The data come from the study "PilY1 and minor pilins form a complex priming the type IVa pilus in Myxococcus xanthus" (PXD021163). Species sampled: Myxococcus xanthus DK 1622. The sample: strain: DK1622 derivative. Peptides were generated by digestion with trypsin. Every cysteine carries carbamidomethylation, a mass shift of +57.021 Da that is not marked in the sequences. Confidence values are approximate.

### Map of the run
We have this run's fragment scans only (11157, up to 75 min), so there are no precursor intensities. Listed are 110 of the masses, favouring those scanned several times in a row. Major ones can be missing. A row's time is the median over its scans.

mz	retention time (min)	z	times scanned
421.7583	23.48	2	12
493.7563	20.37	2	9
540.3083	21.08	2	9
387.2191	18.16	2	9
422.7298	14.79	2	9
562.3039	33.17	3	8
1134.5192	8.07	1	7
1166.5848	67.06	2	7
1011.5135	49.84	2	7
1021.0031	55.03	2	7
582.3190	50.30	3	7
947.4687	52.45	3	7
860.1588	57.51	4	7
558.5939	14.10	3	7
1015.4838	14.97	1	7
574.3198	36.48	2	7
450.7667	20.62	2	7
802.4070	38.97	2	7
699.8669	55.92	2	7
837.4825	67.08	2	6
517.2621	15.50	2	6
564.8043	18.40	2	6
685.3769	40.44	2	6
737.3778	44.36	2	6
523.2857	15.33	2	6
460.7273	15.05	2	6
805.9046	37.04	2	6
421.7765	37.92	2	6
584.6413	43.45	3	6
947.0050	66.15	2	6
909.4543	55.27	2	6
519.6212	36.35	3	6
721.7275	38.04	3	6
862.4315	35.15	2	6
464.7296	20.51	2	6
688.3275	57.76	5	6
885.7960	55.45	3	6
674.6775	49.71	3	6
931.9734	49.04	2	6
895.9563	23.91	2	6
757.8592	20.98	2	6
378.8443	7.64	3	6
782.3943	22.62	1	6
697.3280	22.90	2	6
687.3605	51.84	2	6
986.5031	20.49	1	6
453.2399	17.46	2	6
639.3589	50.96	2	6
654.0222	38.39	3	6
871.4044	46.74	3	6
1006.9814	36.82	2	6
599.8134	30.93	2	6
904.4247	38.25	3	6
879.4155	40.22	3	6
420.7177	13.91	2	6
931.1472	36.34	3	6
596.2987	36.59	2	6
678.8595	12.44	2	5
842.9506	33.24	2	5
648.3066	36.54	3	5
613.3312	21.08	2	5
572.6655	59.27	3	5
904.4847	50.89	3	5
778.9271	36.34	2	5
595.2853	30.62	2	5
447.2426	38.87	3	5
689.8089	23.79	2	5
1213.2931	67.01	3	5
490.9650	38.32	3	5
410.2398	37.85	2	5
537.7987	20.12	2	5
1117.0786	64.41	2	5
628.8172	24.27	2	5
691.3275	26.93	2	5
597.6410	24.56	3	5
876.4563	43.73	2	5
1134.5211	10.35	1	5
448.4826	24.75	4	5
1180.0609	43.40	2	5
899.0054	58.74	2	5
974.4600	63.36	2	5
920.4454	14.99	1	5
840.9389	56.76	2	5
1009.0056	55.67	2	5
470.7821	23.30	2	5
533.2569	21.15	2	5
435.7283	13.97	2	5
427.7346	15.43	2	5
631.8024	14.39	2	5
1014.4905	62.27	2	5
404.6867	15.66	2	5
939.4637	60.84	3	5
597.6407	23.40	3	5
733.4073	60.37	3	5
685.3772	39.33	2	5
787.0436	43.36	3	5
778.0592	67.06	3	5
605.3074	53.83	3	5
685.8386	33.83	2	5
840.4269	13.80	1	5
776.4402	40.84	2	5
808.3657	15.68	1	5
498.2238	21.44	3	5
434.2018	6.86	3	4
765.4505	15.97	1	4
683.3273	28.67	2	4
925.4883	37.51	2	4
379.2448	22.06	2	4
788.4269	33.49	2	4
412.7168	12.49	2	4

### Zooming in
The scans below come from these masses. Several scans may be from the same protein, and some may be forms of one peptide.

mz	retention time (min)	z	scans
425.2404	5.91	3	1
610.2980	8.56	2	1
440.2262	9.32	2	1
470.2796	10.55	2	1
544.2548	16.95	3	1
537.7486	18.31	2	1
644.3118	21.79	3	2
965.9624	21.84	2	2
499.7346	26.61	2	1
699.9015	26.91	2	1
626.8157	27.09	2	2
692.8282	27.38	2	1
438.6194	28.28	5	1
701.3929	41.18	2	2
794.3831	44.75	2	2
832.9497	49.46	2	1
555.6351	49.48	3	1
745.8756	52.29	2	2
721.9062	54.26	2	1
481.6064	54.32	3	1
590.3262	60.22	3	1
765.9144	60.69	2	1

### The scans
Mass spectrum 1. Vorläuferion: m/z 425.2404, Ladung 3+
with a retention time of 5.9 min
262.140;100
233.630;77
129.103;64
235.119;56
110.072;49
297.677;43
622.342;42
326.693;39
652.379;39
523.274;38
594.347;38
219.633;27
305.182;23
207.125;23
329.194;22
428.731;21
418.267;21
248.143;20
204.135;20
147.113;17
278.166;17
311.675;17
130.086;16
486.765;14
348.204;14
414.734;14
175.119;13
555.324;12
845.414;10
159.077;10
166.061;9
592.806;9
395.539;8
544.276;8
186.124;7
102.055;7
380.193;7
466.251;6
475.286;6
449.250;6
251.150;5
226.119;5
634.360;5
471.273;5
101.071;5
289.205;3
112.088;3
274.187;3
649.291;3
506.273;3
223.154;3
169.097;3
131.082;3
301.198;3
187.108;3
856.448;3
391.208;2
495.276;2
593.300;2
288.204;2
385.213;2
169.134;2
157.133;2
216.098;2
Proposed sequence: RTAHGVPHITGK - near certain, 99%
Ion assignments:
m/z 262.140: b5++
m/z 233.630: b4++
m/z 129.103: y1-H2O
m/z 235.119: int PH
m/z 110.072: imm. H
m/z 622.342: b6
m/z 326.693: y6++
m/z 652.379: y6
m/z 523.274: b5
m/z 594.347: a6
m/z 305.182: y3
m/z 207.125: int PH-CO
m/z 329.194: b3
m/z 428.731: b8++
m/z 418.267: y4
m/z 204.135: y2
m/z 147.113: y1
m/z 278.166: y5++
m/z 311.675: b6++
m/z 130.086: y1-NH3
m/z 348.204: int PHI
m/z 555.324: y5
m/z 159.077: int TG
m/z 186.124: y2-H2O
m/z 466.251: b4
m/z 449.250: int PHIT
m/z 251.150: int HI
m/z 112.088: imm. R-NH3
m/z 506.273: int PHITG
m/z 223.154: int HI-CO
m/z 131.082: int TG-CO
m/z 301.198: a3
m/z 187.108: y2-NH3
m/z 856.448: b8
m/z 391.208: int HGVP
m/z 495.276: a5

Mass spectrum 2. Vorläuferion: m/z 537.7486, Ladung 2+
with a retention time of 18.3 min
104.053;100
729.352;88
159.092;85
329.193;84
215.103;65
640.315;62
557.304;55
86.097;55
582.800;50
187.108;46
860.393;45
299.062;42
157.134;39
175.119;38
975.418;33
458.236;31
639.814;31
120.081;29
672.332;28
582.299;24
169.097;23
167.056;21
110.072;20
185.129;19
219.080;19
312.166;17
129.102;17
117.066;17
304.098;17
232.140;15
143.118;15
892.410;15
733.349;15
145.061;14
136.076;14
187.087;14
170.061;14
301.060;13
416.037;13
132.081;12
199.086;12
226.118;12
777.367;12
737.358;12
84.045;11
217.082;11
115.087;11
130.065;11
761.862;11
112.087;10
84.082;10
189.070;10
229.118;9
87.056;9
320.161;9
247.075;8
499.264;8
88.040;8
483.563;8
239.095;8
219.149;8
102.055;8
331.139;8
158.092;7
Proposed sequence: VDMGDVEPGR - near certain, 99%
Ion assignments:
m/z 104.053: imm. M
m/z 729.352: y7
m/z 329.193: y3
m/z 215.103: b2
m/z 557.304: y5
m/z 187.108: a2
m/z 860.393: y8
m/z 175.119: y1
m/z 975.418: y9
m/z 458.236: y4
m/z 672.332: y6
m/z 219.080: int DM-CO
m/z 312.166: y3-NH3
m/z 304.098: int DMG
m/z 232.140: y2
m/z 84.045: imm. E-H2O
m/z 112.087: imm. R-NH3
m/z 189.070: int MG
m/z 229.118: int VE
m/z 247.075: int DM
m/z 88.040: imm. D
m/z 102.055: imm. E
m/z 158.092: y1-NH3

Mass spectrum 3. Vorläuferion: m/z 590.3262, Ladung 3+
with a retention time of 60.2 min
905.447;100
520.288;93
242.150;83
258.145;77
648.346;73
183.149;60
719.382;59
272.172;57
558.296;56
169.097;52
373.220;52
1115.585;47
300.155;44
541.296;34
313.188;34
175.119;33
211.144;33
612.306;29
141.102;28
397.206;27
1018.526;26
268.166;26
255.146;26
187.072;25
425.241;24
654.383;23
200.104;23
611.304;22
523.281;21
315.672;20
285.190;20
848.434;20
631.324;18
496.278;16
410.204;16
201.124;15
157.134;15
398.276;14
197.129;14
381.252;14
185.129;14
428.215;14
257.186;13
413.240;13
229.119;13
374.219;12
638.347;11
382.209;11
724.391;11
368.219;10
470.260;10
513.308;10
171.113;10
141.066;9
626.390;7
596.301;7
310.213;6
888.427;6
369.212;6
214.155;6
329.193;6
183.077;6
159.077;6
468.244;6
Proposed sequence: AGLALDLPLGEAQFTPR - near certain, 98%
Ion assignments:
m/z 905.447: y8
m/z 520.288: y4
m/z 242.150: b3
m/z 648.346: y5
m/z 183.149: int LP-CO
m/z 719.382: y6
m/z 272.172: y2
m/z 558.296: y10++
m/z 373.220: y3
m/z 1115.585: y10
m/z 300.155: int ALD
m/z 541.296: b6
m/z 313.188: b4
m/z 175.119: y1
m/z 211.144: int LP
m/z 397.206: int PLGE
m/z 1018.526: y9
m/z 268.166: int PLG
m/z 255.146: y2-NH3
m/z 187.072: int GE
m/z 654.383: b7
m/z 200.104: int AQ
m/z 315.672: y5-H2O++
m/z 285.190: a4
m/z 848.434: y7
m/z 631.324: y5-NH3
m/z 201.124: int LD-CO
m/z 157.134: int LA-CO
m/z 381.252: int LPLG
m/z 185.129: int LA
m/z 413.240: int LALD
m/z 229.119: int LD
m/z 171.113: int GL
m/z 626.390: a7
m/z 596.301: int PLGEAQ
m/z 888.427: y8-NH3
m/z 214.155: a3
m/z 159.077: int GE-CO
m/z 468.244: int PLGEA

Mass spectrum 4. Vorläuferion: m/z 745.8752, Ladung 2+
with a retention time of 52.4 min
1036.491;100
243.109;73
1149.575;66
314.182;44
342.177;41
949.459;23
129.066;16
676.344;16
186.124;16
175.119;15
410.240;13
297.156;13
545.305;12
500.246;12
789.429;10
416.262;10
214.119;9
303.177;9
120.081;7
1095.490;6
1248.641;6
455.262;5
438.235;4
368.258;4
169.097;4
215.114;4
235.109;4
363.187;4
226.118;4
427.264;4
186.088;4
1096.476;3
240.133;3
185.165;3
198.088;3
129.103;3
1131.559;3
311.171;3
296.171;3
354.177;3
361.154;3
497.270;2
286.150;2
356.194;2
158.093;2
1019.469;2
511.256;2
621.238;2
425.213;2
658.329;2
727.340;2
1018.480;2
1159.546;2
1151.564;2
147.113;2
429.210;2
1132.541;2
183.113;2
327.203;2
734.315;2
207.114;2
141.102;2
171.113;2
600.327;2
Proposed sequence: GANVISCLMEIQR - near certain, 99%
Ion assignments:
m/z 1036.491: y8
m/z 243.109: b3
m/z 1149.575: y9
m/z 314.182: a4
m/z 342.177: b4
m/z 949.459: y7
m/z 129.066: b2
m/z 676.344: y5
m/z 186.124: int NV-CO
m/z 175.119: y1
m/z 545.305: y4
m/z 789.429: y6
m/z 416.262: y3
m/z 214.119: int NV
m/z 303.177: y2
m/z 1248.641: y10
m/z 455.262: b5
m/z 438.235: b5-NH3
m/z 215.114: a3
m/z 427.264: a5
m/z 186.088: int AN
m/z 1131.559: y9-H2O
m/z 361.154: int ISC
m/z 286.150: y2-NH3
m/z 158.093: y1-NH3
m/z 1019.469: y8-NH3
m/z 658.329: y5-H2O
m/z 1018.480: y8-H2O
m/z 1132.541: y9-NH3
m/z 327.203: int NVI

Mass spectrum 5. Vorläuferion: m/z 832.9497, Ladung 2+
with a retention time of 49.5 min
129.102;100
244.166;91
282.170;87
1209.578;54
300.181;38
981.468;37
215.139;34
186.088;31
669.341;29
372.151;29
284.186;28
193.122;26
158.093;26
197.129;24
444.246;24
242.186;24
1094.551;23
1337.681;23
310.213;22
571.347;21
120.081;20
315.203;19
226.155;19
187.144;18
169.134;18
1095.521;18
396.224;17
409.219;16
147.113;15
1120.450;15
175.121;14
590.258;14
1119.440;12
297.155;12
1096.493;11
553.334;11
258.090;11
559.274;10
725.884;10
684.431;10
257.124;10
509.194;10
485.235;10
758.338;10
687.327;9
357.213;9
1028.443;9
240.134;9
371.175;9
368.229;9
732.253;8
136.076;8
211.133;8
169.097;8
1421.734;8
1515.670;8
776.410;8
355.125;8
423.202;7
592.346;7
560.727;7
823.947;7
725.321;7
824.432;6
Proposed sequence: LTIKDIFFQDEAPK - near certain, 99%
Ion assignments:
m/z 129.102: y1-H2O
m/z 244.166: y2
m/z 1209.578: y10
m/z 981.468: y8
m/z 215.139: b2
m/z 669.341: y11++
m/z 197.129: b2-H2O
m/z 444.246: y4
m/z 242.186: int IK
m/z 1094.551: y9
m/z 1337.681: y11
m/z 310.213: b3-H2O
m/z 571.347: b5
m/z 120.081: imm. F
m/z 315.203: y3
m/z 226.155: y2-H2O
m/z 187.144: a2
m/z 147.113: y1
m/z 553.334: b5-H2O
m/z 559.274: y5
m/z 725.884: y12++
m/z 684.431: b6
m/z 687.327: y6
m/z 357.213: int IKD
m/z 169.097: int AP
m/z 1421.734: b12
m/z 776.410: y13++
m/z 423.202: int FFQ
m/z 823.947: precursor-H2O++
m/z 824.432: precursor-NH3++

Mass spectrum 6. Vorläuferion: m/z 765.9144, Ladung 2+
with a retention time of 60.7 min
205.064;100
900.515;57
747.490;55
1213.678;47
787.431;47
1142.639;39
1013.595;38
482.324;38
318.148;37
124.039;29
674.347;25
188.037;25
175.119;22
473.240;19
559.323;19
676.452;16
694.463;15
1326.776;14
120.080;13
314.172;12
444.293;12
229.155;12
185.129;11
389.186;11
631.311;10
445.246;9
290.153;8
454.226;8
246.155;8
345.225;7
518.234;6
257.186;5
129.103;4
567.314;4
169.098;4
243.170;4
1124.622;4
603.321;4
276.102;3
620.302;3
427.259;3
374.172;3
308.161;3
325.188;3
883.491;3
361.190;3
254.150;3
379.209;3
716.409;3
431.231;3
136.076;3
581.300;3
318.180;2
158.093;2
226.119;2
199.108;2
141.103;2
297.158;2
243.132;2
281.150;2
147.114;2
Proposed sequence: GM(+15.99)IAELLIDDVVAR - near certain, 99%
Ion assignments:
m/z 205.064: b2
m/z 900.515: y8
m/z 1213.678: y11
m/z 787.431: y7
m/z 1142.639: y10
m/z 1013.595: y9
m/z 318.148: b3
m/z 674.347: y6
m/z 175.119: y1
m/z 559.323: y5
m/z 314.172: int IAE
m/z 444.293: y4
m/z 185.129: int IA
m/z 389.186: b4
m/z 631.311: b6
m/z 290.153: a3
m/z 246.155: y2
m/z 345.225: y3
m/z 567.314: b6-CH4SO
m/z 1124.622: y10-H2O
m/z 603.321: a6
m/z 325.188: b4-CH4SO
m/z 883.491: y8-NH3
m/z 361.190: a4
m/z 254.150: b3-CH4SO
m/z 158.093: y1-NH3
m/z 243.132: int EL

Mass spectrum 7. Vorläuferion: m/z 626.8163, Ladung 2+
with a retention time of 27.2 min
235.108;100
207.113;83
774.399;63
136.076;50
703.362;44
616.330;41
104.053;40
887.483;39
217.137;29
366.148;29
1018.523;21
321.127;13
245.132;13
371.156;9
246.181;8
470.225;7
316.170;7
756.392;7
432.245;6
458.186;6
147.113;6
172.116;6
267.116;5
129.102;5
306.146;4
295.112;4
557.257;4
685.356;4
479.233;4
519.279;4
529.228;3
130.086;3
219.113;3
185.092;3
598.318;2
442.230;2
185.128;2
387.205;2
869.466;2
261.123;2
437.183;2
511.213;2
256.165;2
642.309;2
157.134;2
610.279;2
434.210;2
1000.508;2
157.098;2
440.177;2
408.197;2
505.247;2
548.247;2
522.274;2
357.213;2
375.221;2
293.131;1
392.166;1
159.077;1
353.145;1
Proposed sequence: AYMLASPSGEVK - near certain, 99%
Ion assignments:
m/z 235.108: b2
m/z 207.113: a2
m/z 774.399: y8
m/z 136.076: imm. Y
m/z 703.362: y7
m/z 616.330: y6
m/z 104.053: imm. M
m/z 887.483: y9
m/z 217.137: int ML-CO
m/z 366.148: b3
m/z 1018.523: y10
m/z 245.132: int ML
m/z 371.156: int PSGE
m/z 246.181: y2
m/z 470.225: int PSGEV
m/z 316.170: int MLA
m/z 756.392: y8-H2O
m/z 432.245: y4
m/z 147.113: y1
m/z 267.116: int YM-CO
m/z 129.102: y1-H2O
m/z 295.112: int YM
m/z 685.356: y7-H2O
m/z 479.233: b4
m/z 519.279: y5
m/z 130.086: y1-NH3
m/z 185.092: int SP
m/z 598.318: y6-H2O
m/z 185.128: int LA
m/z 869.466: y9-H2O
m/z 157.134: int LA-CO
m/z 1000.508: y10-H2O
m/z 157.098: int SP-CO
m/z 408.197: int YML
m/z 357.213: y3-H2O
m/z 375.221: y3
m/z 159.077: int AS

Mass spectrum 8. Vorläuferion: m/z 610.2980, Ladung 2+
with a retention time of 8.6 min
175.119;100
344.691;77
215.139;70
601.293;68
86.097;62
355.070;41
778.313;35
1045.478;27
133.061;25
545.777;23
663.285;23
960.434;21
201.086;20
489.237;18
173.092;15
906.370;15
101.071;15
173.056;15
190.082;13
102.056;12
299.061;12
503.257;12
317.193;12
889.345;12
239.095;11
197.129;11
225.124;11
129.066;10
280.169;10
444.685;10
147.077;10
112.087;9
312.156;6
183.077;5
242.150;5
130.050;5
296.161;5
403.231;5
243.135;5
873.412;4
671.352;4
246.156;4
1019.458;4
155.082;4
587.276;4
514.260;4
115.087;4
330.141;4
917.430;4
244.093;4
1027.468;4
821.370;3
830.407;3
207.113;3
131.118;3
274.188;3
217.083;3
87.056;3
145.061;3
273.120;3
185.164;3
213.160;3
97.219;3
Proposed sequence: EISSDERLDR - likely, 80%
Ion assignments:
m/z 175.119: y1
m/z 344.691: y5++
m/z 215.139: a2
m/z 601.293: precursor-H2O++
m/z 86.097: imm. L/I
m/z 1045.478: b9
m/z 545.777: y9++
m/z 960.434: y8-NH3
m/z 489.237: y8++
m/z 102.056: a1
m/z 225.124: b2-H2O
m/z 112.087: imm. R-NH3
m/z 312.156: b3-H2O
m/z 403.231: y3
m/z 243.135: b2
m/z 873.412: y7-NH3
m/z 671.352: y5-NH3
m/z 514.260: int DERL
m/z 1027.468: b9-H2O
m/z 273.120: y2-NH3

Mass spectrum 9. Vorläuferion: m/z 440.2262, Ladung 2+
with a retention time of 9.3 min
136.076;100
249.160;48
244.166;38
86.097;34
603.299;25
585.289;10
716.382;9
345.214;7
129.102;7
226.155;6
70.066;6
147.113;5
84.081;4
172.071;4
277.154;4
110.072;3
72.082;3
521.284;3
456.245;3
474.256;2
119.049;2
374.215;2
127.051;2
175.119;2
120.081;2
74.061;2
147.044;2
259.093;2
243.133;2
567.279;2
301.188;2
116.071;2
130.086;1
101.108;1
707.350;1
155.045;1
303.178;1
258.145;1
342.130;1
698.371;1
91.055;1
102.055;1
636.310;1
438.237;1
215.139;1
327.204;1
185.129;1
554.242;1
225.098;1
Proposed sequence: YIEETPK - near certain, 99%
Ion assignments:
m/z 136.076: imm. Y
m/z 249.160: a2
m/z 244.166: y2
m/z 86.097: imm. L/I
m/z 603.299: y5
m/z 585.289: y5-H2O
m/z 716.382: y6
m/z 345.214: y3
m/z 129.102: y1-H2O
m/z 226.155: y2-H2O
m/z 70.066: imm. P
m/z 147.113: y1
m/z 84.081: imm. K-NH3
m/z 277.154: b2
m/z 456.245: y4-H2O
m/z 474.256: y4
m/z 74.061: imm. T
m/z 259.093: int EE
m/z 243.133: int IE
m/z 130.086: y1-NH3
m/z 101.108: imm. K
m/z 698.371: y6-H2O
m/z 102.055: imm. E
m/z 215.139: int IE-CO
m/z 327.204: y3-H2O

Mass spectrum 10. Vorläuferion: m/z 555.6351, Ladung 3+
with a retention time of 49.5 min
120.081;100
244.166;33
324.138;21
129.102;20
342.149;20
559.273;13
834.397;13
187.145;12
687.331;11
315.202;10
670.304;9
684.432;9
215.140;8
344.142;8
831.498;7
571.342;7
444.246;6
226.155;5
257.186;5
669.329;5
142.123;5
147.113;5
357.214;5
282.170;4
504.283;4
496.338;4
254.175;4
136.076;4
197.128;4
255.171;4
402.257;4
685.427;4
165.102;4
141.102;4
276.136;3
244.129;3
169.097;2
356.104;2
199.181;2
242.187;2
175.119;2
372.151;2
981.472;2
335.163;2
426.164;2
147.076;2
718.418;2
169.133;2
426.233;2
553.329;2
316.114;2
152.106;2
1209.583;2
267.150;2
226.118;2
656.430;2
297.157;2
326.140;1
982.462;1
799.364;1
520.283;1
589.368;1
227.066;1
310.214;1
Same neutral mass as scan 5, in a different charge state and at about the same time. The peaks in common include that scan's y1, y2, y3, y4, y5, y6, y8 and y10.
Proposed sequence: LTIKDIFFQDEAPK - near certain, 99%
Ion assignments:
m/z 120.081: imm. F
m/z 244.166: y2
m/z 129.102: y1-H2O
m/z 559.273: y5
m/z 834.397: y7
m/z 187.145: a2
m/z 687.331: y6
m/z 315.202: y3
m/z 670.304: y6-NH3
m/z 684.432: b6
m/z 215.140: b2
m/z 831.498: b7
m/z 571.342: b5
m/z 444.246: y4
m/z 226.155: y2-H2O
m/z 147.113: y1
m/z 357.214: int IKD
m/z 504.283: int KDIF
m/z 197.128: b2-H2O
m/z 141.102: int AP-CO
m/z 276.136: int FQ
m/z 244.129: int KD
m/z 169.097: int AP
m/z 242.187: int IK
m/z 981.472: y8
m/z 335.163: y6-H2O++
m/z 426.233: y4-H2O
m/z 553.329: b5-H2O
m/z 316.114: int DEA
m/z 1209.583: y10
m/z 656.430: a6
m/z 310.214: b3-H2O

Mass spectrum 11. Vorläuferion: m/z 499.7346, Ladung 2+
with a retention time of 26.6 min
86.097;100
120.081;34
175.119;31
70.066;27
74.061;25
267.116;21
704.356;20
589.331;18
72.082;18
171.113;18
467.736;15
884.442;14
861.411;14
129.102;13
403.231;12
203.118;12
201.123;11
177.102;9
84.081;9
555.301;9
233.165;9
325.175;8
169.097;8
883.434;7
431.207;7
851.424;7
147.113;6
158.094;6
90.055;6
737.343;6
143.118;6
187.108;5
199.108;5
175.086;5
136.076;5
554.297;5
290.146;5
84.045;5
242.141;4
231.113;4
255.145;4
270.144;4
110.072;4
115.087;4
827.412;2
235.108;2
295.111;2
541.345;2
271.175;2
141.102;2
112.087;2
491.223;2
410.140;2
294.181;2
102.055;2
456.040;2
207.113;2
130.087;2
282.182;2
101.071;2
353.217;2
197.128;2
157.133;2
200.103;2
Proposed sequence: M(+15.99)FDSVLDR - near certain, 99%
Ion assignments:
m/z 86.097: imm. L/I
m/z 120.081: imm. F
m/z 175.119: y1
m/z 267.116: a2
m/z 704.356: y6
m/z 589.331: y5
m/z 72.082: imm. V
m/z 467.736: precursor-CH4SO++
m/z 403.231: y3
m/z 169.097: int SV-H2O
m/z 851.424: y7
m/z 158.094: y1-NH3
m/z 187.108: int SV
m/z 290.146: y2
m/z 231.113: b2-CH4SO
m/z 295.111: b2
m/z 112.087: imm. R-NH3
m/z 491.223: precursor-NH3++
m/z 410.140: b3

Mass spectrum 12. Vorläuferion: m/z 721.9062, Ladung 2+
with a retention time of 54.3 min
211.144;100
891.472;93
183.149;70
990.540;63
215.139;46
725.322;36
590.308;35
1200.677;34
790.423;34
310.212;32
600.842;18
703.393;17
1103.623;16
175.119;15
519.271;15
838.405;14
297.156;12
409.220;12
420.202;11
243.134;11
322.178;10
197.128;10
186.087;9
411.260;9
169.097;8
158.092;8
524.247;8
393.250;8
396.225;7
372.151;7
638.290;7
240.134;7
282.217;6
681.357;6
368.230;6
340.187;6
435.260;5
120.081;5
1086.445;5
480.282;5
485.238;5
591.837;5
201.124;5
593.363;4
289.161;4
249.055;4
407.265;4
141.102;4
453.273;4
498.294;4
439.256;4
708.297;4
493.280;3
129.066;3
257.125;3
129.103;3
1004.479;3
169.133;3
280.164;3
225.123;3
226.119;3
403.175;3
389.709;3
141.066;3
Proposed sequence: EIPLVTSIAVMNR - near certain, 99%
Ion assignments:
m/z 211.144: int IP
m/z 891.472: y8
m/z 183.149: int IP-CO
m/z 990.540: y9
m/z 215.139: a2
m/z 590.308: y5
m/z 1200.677: y11
m/z 790.423: y7
m/z 310.212: int PLV
m/z 600.842: y11++
m/z 703.393: y6
m/z 1103.623: y10
m/z 175.119: y1
m/z 519.271: y4
m/z 420.202: y3
m/z 243.134: b2
m/z 322.178: b3-H2O
m/z 411.260: int PLVT
m/z 158.092: y1-NH3
m/z 340.187: b3
m/z 435.260: b4-H2O
m/z 591.837: y11-H2O++
m/z 201.124: int VT
m/z 289.161: y2
m/z 453.273: b4
m/z 498.294: int PLVTS
m/z 225.123: b2-H2O
m/z 403.175: y3-NH3

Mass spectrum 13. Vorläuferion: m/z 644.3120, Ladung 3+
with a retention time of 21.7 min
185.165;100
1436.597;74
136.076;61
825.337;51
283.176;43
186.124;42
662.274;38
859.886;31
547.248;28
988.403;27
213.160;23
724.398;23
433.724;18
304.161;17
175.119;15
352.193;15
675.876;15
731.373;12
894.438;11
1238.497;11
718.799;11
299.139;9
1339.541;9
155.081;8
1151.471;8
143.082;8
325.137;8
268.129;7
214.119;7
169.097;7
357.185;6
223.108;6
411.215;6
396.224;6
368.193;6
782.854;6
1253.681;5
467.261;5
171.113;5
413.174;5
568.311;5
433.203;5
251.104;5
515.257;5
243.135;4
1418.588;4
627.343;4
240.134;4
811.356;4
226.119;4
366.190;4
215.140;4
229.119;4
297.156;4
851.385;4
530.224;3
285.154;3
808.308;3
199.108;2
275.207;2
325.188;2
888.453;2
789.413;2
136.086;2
Proposed sequence: LVPGKPTSYYYDNEER - near certain, 99%
Ion assignments:
m/z 185.165: a2
m/z 1436.597: y11
m/z 136.076: imm. Y
m/z 825.337: y6
m/z 283.176: int PGK
m/z 186.124: int GK
m/z 662.274: y5
m/z 859.886: y14++
m/z 547.248: y4
m/z 988.403: y7
m/z 213.160: b2
m/z 304.161: y2
m/z 175.119: y1
m/z 1238.497: y9
m/z 718.799: y11++
m/z 1339.541: y10
m/z 155.081: int PG
m/z 1151.471: y8
m/z 223.108: int SY-CO
m/z 782.854: y12++
m/z 171.113: int PT-CO
m/z 413.174: y6++
m/z 568.311: int PGKPTS
m/z 433.203: y3
m/z 251.104: int SY
m/z 1418.588: y11-H2O
m/z 811.356: y13++
m/z 530.224: y4-NH3
m/z 808.308: y6-NH3
m/z 199.108: int PT

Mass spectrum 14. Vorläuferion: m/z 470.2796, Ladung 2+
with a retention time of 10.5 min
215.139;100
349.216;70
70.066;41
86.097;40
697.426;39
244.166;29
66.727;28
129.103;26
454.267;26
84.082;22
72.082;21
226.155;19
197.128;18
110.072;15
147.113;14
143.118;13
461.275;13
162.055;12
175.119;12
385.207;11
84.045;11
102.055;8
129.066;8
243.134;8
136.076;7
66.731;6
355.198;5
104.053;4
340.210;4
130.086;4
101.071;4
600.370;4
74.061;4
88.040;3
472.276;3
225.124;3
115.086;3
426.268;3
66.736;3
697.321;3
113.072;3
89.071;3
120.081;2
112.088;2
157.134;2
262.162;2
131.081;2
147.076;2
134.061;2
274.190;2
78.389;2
Proposed sequence: EIPKEVPK - near certain, 99%
Ion assignments:
m/z 215.139: a2
m/z 349.216: y6++
m/z 70.066: imm. P
m/z 86.097: imm. L/I
m/z 697.426: y6
m/z 244.166: y2
m/z 129.103: y1-H2O
m/z 454.267: y4-H2O
m/z 84.082: imm. K-NH3
m/z 72.082: imm. V
m/z 226.155: y2-H2O
m/z 197.128: int VP
m/z 147.113: y1
m/z 461.275: precursor-H2O++
m/z 84.045: imm. E-H2O
m/z 102.055: a1
m/z 243.134: b2
m/z 355.198: int PKE
m/z 340.210: y6-H2O++
m/z 130.086: y1-NH3
m/z 600.370: y5
m/z 472.276: y4
m/z 225.124: b2-H2O

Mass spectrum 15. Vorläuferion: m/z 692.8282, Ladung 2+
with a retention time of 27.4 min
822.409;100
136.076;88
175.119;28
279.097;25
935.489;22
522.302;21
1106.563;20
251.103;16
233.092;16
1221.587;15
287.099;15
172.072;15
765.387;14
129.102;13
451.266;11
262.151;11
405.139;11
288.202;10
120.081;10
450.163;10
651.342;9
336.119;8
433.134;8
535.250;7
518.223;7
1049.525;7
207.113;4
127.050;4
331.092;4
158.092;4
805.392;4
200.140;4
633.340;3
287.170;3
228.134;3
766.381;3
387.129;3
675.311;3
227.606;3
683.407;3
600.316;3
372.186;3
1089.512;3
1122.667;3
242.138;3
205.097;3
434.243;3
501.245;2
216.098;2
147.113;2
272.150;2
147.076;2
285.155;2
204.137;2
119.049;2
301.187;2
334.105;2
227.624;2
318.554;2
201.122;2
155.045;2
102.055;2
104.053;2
Proposed sequence: YDGNLGNEAYLR - near certain, 99%
Ion assignments:
m/z 822.409: y7
m/z 136.076: imm. Y
m/z 175.119: y1
m/z 279.097: b2
m/z 935.489: y8
m/z 522.302: y4
m/z 1106.563: y10
m/z 251.103: a2
m/z 1221.587: y11
m/z 287.099: int DGN
m/z 172.072: int GN
m/z 765.387: y6
m/z 451.266: y3
m/z 288.202: y2
m/z 450.163: b4
m/z 651.342: y5
m/z 336.119: b3
m/z 433.134: b4-NH3
m/z 1049.525: y9
m/z 158.092: y1-NH3
m/z 805.392: y7-NH3
m/z 200.140: int NL-CO
m/z 633.340: y5-H2O
m/z 228.134: int NL
m/z 434.243: y3-NH3
m/z 285.155: int GNL
m/z 102.055: imm. E

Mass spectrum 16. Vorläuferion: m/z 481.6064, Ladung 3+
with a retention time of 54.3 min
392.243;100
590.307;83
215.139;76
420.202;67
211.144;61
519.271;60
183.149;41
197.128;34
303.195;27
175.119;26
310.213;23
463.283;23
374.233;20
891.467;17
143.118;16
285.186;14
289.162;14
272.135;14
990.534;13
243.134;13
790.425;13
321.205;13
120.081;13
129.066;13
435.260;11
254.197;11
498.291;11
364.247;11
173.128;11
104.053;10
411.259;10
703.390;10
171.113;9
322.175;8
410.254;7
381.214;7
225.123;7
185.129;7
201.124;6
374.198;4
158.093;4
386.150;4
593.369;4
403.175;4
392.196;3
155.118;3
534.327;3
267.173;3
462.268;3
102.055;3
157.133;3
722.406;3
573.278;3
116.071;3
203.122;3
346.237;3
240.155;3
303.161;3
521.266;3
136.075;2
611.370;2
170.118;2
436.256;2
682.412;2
The same neutral mass as scan 12, in a different charge state and at about the same time. Shared peaks include that scan's y2, y3, y4, y5, y6, y7, y8 and y9.
Proposed sequence: EIPLVTSIAVMNR - near certain, 99%
Ion assignments:
m/z 590.307: y5
m/z 215.139: a2
m/z 420.202: y3
m/z 211.144: int IP
m/z 519.271: y4
m/z 183.149: int IP-CO
m/z 175.119: y1
m/z 310.213: int PLV
m/z 891.467: y8
m/z 143.118: int AV-CO
m/z 289.162: y2
m/z 272.135: y2-NH3
m/z 990.534: y9
m/z 243.134: b2
m/z 790.425: y7
m/z 435.260: b4-H2O
m/z 498.291: int PLVTS
m/z 173.128: int VT-CO
m/z 104.053: imm. M
m/z 411.259: int PLVT
m/z 703.390: y6
m/z 171.113: int AV
m/z 322.175: b3-H2O
m/z 225.123: b2-H2O
m/z 185.129: int IA
m/z 201.124: int VT
m/z 158.093: y1-NH3
m/z 403.175: y3-NH3
m/z 534.327: b5-H2O
m/z 102.055: a1
m/z 157.133: int IA-CO
m/z 722.406: b7-H2O
m/z 573.278: y5-NH3

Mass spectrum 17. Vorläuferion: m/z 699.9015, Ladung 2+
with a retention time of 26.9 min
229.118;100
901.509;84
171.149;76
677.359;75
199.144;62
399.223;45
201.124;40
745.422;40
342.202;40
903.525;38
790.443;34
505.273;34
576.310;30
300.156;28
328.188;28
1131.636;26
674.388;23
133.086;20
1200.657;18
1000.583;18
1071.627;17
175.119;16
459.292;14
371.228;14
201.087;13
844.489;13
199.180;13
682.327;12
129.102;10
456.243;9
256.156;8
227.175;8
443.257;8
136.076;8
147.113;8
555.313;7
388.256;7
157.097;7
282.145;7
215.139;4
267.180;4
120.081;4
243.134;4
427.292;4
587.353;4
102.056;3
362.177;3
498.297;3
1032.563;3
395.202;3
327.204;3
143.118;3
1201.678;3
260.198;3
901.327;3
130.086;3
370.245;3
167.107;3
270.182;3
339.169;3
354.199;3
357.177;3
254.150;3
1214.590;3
Proposed sequence: VVEAVGVASQAQLK - near certain, 99%
Ion assignments:
m/z 229.118: int VE
m/z 901.509: y9
m/z 171.149: a2
m/z 199.144: b2
m/z 399.223: b4
m/z 201.124: int VE-CO
m/z 745.422: y7
m/z 300.156: int VEA
m/z 328.188: b3
m/z 674.388: y6
m/z 1200.657: y12
m/z 1000.583: y10
m/z 1071.627: y11
m/z 459.292: y4
m/z 371.228: y3-NH3
m/z 201.087: int EA
m/z 844.489: y8
m/z 129.102: y1-H2O
m/z 147.113: y1
m/z 555.313: b6
m/z 388.256: y3
m/z 157.097: int VG
m/z 282.145: int VEA-H2O
m/z 587.353: y5
m/z 102.056: imm. E
m/z 498.297: b5
m/z 327.204: int AVGV
m/z 260.198: y2
m/z 130.086: y1-NH3
m/z 370.245: y3-H2O
m/z 357.177: int EAVG

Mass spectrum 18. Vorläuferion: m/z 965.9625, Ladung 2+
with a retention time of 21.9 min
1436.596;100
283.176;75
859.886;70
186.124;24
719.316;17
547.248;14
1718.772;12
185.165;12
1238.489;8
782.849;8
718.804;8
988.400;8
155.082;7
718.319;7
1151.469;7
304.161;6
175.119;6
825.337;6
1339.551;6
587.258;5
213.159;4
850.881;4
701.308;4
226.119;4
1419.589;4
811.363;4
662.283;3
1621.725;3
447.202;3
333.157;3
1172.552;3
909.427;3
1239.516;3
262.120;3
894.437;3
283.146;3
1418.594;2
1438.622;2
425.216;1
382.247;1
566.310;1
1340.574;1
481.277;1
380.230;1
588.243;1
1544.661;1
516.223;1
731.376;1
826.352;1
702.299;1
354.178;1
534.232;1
The same neutral mass as scan 13, in a different charge state and at about the same time. Recurring here: scan 13's y8, y9, y10, y11, y11++, y12++, y13++ and y14++.
Proposed sequence: LVPGKPTSYYYDNEER - near certain, 99%
Ion assignments:
m/z 1436.596: y11
m/z 283.176: int PGK
m/z 859.886: y14++
m/z 186.124: int GK
m/z 547.248: y4
m/z 1718.772: y14
m/z 185.165: a2
m/z 1238.489: y9
m/z 782.849: y12++
m/z 718.804: y11++
m/z 988.400: y7
m/z 155.082: int PG
m/z 1151.469: y8
m/z 304.161: y2
m/z 175.119: y1
m/z 825.337: y6
m/z 1339.551: y10
m/z 213.159: b2
m/z 850.881: y14-H2O++
m/z 1419.589: y11-NH3
m/z 811.363: y13++
m/z 662.283: y5
m/z 1621.725: y13
m/z 909.427: y15++
m/z 1418.594: y11-H2O
m/z 382.247: int VPGK
m/z 481.277: int PGKPT
m/z 380.230: int PGKP

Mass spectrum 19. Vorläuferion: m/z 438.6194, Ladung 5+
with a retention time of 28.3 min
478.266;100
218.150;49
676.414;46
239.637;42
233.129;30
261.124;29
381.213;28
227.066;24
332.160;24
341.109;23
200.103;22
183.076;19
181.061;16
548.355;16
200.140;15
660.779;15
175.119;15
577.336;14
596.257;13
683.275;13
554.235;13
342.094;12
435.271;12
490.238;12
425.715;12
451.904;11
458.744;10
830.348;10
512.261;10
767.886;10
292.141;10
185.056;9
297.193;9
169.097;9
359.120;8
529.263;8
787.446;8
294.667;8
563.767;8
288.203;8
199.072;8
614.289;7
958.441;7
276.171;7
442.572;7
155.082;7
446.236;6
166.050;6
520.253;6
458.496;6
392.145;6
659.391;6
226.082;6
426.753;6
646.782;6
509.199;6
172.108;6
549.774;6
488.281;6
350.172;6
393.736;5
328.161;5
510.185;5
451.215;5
Proposed sequence: QDDPAKPGHFDEFKVPYAK - very likely, 90%
Ion assignments:
m/z 478.266: y4
m/z 218.150: y2
m/z 239.637: y4++
m/z 233.129: int PY-CO
m/z 261.124: int PY
m/z 381.213: y3
m/z 227.066: b2-NH3
m/z 332.160: int PYA
m/z 341.109: b3-H2O
m/z 200.140: y2-H2O
m/z 660.779: b12-NH3++
m/z 577.336: y5
m/z 596.257: b11-NH3++
m/z 683.275: int PGHFDE
m/z 554.235: int PGHFD
m/z 342.094: b3-NH3
m/z 512.261: y13+++
m/z 767.886: y13++
m/z 292.141: int PGH
m/z 297.193: int PAK
m/z 169.097: int PA
m/z 359.120: b3
m/z 276.171: int FK
m/z 155.082: int PG
m/z 392.145: int FDE
m/z 226.082: b2-H2O
m/z 426.753: y7++
m/z 509.199: b5-H2O
m/z 510.185: b5-NH3

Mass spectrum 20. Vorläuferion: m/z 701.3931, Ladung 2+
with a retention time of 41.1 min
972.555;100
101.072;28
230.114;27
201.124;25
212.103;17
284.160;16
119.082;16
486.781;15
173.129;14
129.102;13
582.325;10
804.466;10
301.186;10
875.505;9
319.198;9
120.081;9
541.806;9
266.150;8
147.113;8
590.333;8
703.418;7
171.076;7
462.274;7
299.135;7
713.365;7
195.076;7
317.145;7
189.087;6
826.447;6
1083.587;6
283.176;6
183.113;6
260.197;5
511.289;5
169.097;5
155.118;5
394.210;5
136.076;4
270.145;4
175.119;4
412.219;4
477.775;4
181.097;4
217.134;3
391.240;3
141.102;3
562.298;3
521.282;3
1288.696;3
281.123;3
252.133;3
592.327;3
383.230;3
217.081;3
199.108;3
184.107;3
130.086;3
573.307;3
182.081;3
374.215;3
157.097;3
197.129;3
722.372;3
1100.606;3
Proposed sequence: ISTQPATLQAMLK - near certain, 99%
Ion assignments:
m/z 972.555: y9
m/z 101.072: imm. Q
m/z 230.114: int TQ
m/z 201.124: b2
m/z 212.103: int TQ-H2O
m/z 284.160: b3-H2O
m/z 486.781: y9++
m/z 173.129: a2
m/z 129.102: y1-H2O
m/z 582.325: int PATLQA
m/z 804.466: y7
m/z 875.505: y8
m/z 541.806: y10-H2O++
m/z 147.113: y1
m/z 590.333: y5
m/z 703.418: y6
m/z 171.076: int ST-H2O
m/z 462.274: y4
m/z 299.135: int STQ-H2O
m/z 317.145: int STQ
m/z 189.087: int ST
m/z 1083.587: y10-NH3
m/z 183.113: b2-H2O
m/z 260.197: y2
m/z 511.289: int PATLQ
m/z 169.097: int PA
m/z 270.145: int PAT
m/z 412.219: b4-H2O
m/z 477.775: y9-H2O++
m/z 391.240: y3
m/z 141.102: int PA-CO
m/z 1288.696: y12
m/z 252.133: int PAT-H2O
m/z 592.327: y11-H2O++
m/z 383.230: int PATL
m/z 130.086: y1-NH3
m/z 573.307: y5-NH3
m/z 374.215: y3-NH3
m/z 1100.606: y10

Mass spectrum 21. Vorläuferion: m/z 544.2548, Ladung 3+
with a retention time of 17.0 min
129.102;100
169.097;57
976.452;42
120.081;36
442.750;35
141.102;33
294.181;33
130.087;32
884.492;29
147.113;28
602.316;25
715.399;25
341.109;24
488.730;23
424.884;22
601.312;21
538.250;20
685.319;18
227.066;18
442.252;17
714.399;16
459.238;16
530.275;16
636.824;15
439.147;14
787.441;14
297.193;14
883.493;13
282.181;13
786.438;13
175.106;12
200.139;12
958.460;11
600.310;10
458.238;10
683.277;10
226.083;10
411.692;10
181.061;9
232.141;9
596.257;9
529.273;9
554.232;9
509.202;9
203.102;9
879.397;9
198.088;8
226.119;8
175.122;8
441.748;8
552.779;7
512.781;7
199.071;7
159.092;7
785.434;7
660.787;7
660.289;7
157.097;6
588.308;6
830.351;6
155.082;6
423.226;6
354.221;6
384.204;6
Proposed sequence: QDDPAKPGHFDEFK - near certain, 99%
Ion assignments:
m/z 129.102: y1-H2O
m/z 976.452: y8
m/z 120.081: imm. F
m/z 294.181: y2
m/z 130.087: y1-NH3
m/z 147.113: y1
m/z 341.109: b3-H2O
m/z 488.730: y8++
m/z 424.884: y11+++
m/z 538.250: y4
m/z 685.319: y5
m/z 227.066: b2-NH3
m/z 636.824: y11++
m/z 439.147: b4-NH3
m/z 297.193: int PAK
m/z 683.277: int PGHFDE
m/z 226.083: b2-H2O
m/z 411.692: y6++
m/z 596.257: b11-NH3++
m/z 554.232: int PGHFD
m/z 509.202: b5-H2O
m/z 879.397: y7
m/z 552.779: y9++
m/z 660.787: b12-H2O++ M+1
m/z 660.289: b12-H2O++
m/z 423.226: y3

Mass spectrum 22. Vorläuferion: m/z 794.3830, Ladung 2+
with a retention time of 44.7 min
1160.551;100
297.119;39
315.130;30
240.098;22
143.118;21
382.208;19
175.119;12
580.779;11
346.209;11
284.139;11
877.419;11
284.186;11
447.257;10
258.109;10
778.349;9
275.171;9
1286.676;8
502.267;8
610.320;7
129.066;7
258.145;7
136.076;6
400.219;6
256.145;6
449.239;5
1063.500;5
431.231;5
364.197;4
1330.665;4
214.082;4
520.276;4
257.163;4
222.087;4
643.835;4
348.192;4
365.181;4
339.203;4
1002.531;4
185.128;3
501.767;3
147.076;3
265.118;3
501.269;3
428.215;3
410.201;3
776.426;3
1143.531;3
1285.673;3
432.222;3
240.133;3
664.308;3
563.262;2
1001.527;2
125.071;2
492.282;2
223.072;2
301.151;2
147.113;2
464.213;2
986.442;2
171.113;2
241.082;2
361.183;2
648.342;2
Proposed sequence: EQGIPWVNTMAADR - near certain, 99%
Ion assignments:
m/z 1160.551: y10
m/z 297.119: b3-H2O
m/z 315.130: b3
m/z 240.098: b2-H2O
m/z 143.118: int GI-CO
m/z 175.119: y1
m/z 580.779: y10++
m/z 284.139: int PW
m/z 877.419: y8
m/z 258.109: b2
m/z 778.349: y7
m/z 400.219: a4
m/z 256.145: int PW-CO
m/z 1063.500: y9
m/z 1330.665: y12
m/z 428.215: b4
m/z 410.201: b4-H2O
m/z 1143.531: y10-NH3
m/z 432.222: y4
m/z 664.308: y6
m/z 563.262: y5
m/z 171.113: int GI
m/z 241.082: b2-NH3
m/z 361.183: y3

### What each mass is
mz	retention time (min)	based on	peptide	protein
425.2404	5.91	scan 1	RTAHGVPHITGK	Penicillin acylase family protein (Q1D8A6)
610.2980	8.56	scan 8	EISSDERLDR (uncertain)	Uncharacterized protein (Q1D5W5), if the peptide is right
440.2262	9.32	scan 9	YIEETPK	Penicillin acylase family protein (Q1D8A6)
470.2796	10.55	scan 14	EIPKEVPK	TonB protein (Q1DCB7)
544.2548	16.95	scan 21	QDDPAKPGHFDEFK	sdhB
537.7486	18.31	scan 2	VDMGDVEPGR	bacP
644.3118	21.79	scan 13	LVPGKPTSYYYDNEER	Penicillin acylase family protein (Q1D8A6)
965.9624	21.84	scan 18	LVPGKPTSYYYDNEER	Penicillin acylase family protein (Q1D8A6)
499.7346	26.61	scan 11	M(+15.99)FDSVLDR	TonB protein (Q1DCB7)
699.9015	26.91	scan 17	VVEAVGVASQAQLK	Phasin family protein (Q1D7U1)
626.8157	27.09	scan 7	AYMLASPSGEVK	Lipoprotein (Q1CXU6)
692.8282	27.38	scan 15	YDGNLGNEAYLR	Alginate export domain-containing protein (Q1D1E8)
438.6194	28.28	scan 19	QDDPAKPGHFDEFKVPYAK	sdhB
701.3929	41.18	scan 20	ISTQPATLQAMLK	Penicillin acylase family protein (Q1D8A6)
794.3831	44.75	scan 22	EQGIPWVNTMAADR	Penicillin acylase family protein (Q1D8A6)
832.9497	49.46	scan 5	LTIKDIFFQDEAPK	sdhB
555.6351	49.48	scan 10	LTIKDIFFQDEAPK	sdhB
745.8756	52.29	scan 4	GANVISCLMEIQR	sdhB
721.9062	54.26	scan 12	EIPLVTSIAVMNR	sdhB
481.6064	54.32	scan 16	EIPLVTSIAVMNR	sdhB
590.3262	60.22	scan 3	AGLALDLPLGEAQFTPR	Penicillin acylase family protein (Q1D8A6)
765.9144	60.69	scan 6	GM(+15.99)IAELLIDDVVAR	Penicillin acylase family protein (Q1D8A6)

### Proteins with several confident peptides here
- Scans 1, 3, 6, 9, 13, 18, 20 and 22: 7 peptides of Penicillin acylase family protein (MXAN_2906, Q1D8A6). These scans cover residues 47-58, 122-134, 143-149, 305-320, 403-416, 567-580 and 680-696 of its 823 residues.
- Scans 4, 5, 10, 12, 16, 19 and 21: 5 peptides of succinate dehydrogenase (sdhB, Q1D6J0). These scans cover residues 21-52, 232-244 and 249-262 of its 269 residues.
- Scans 11 and 14: 2 peptides of TonB protein (MXAN_1449, Q1DCB7). These scans cover residues 1-8 and 94-101 of its 250 residues.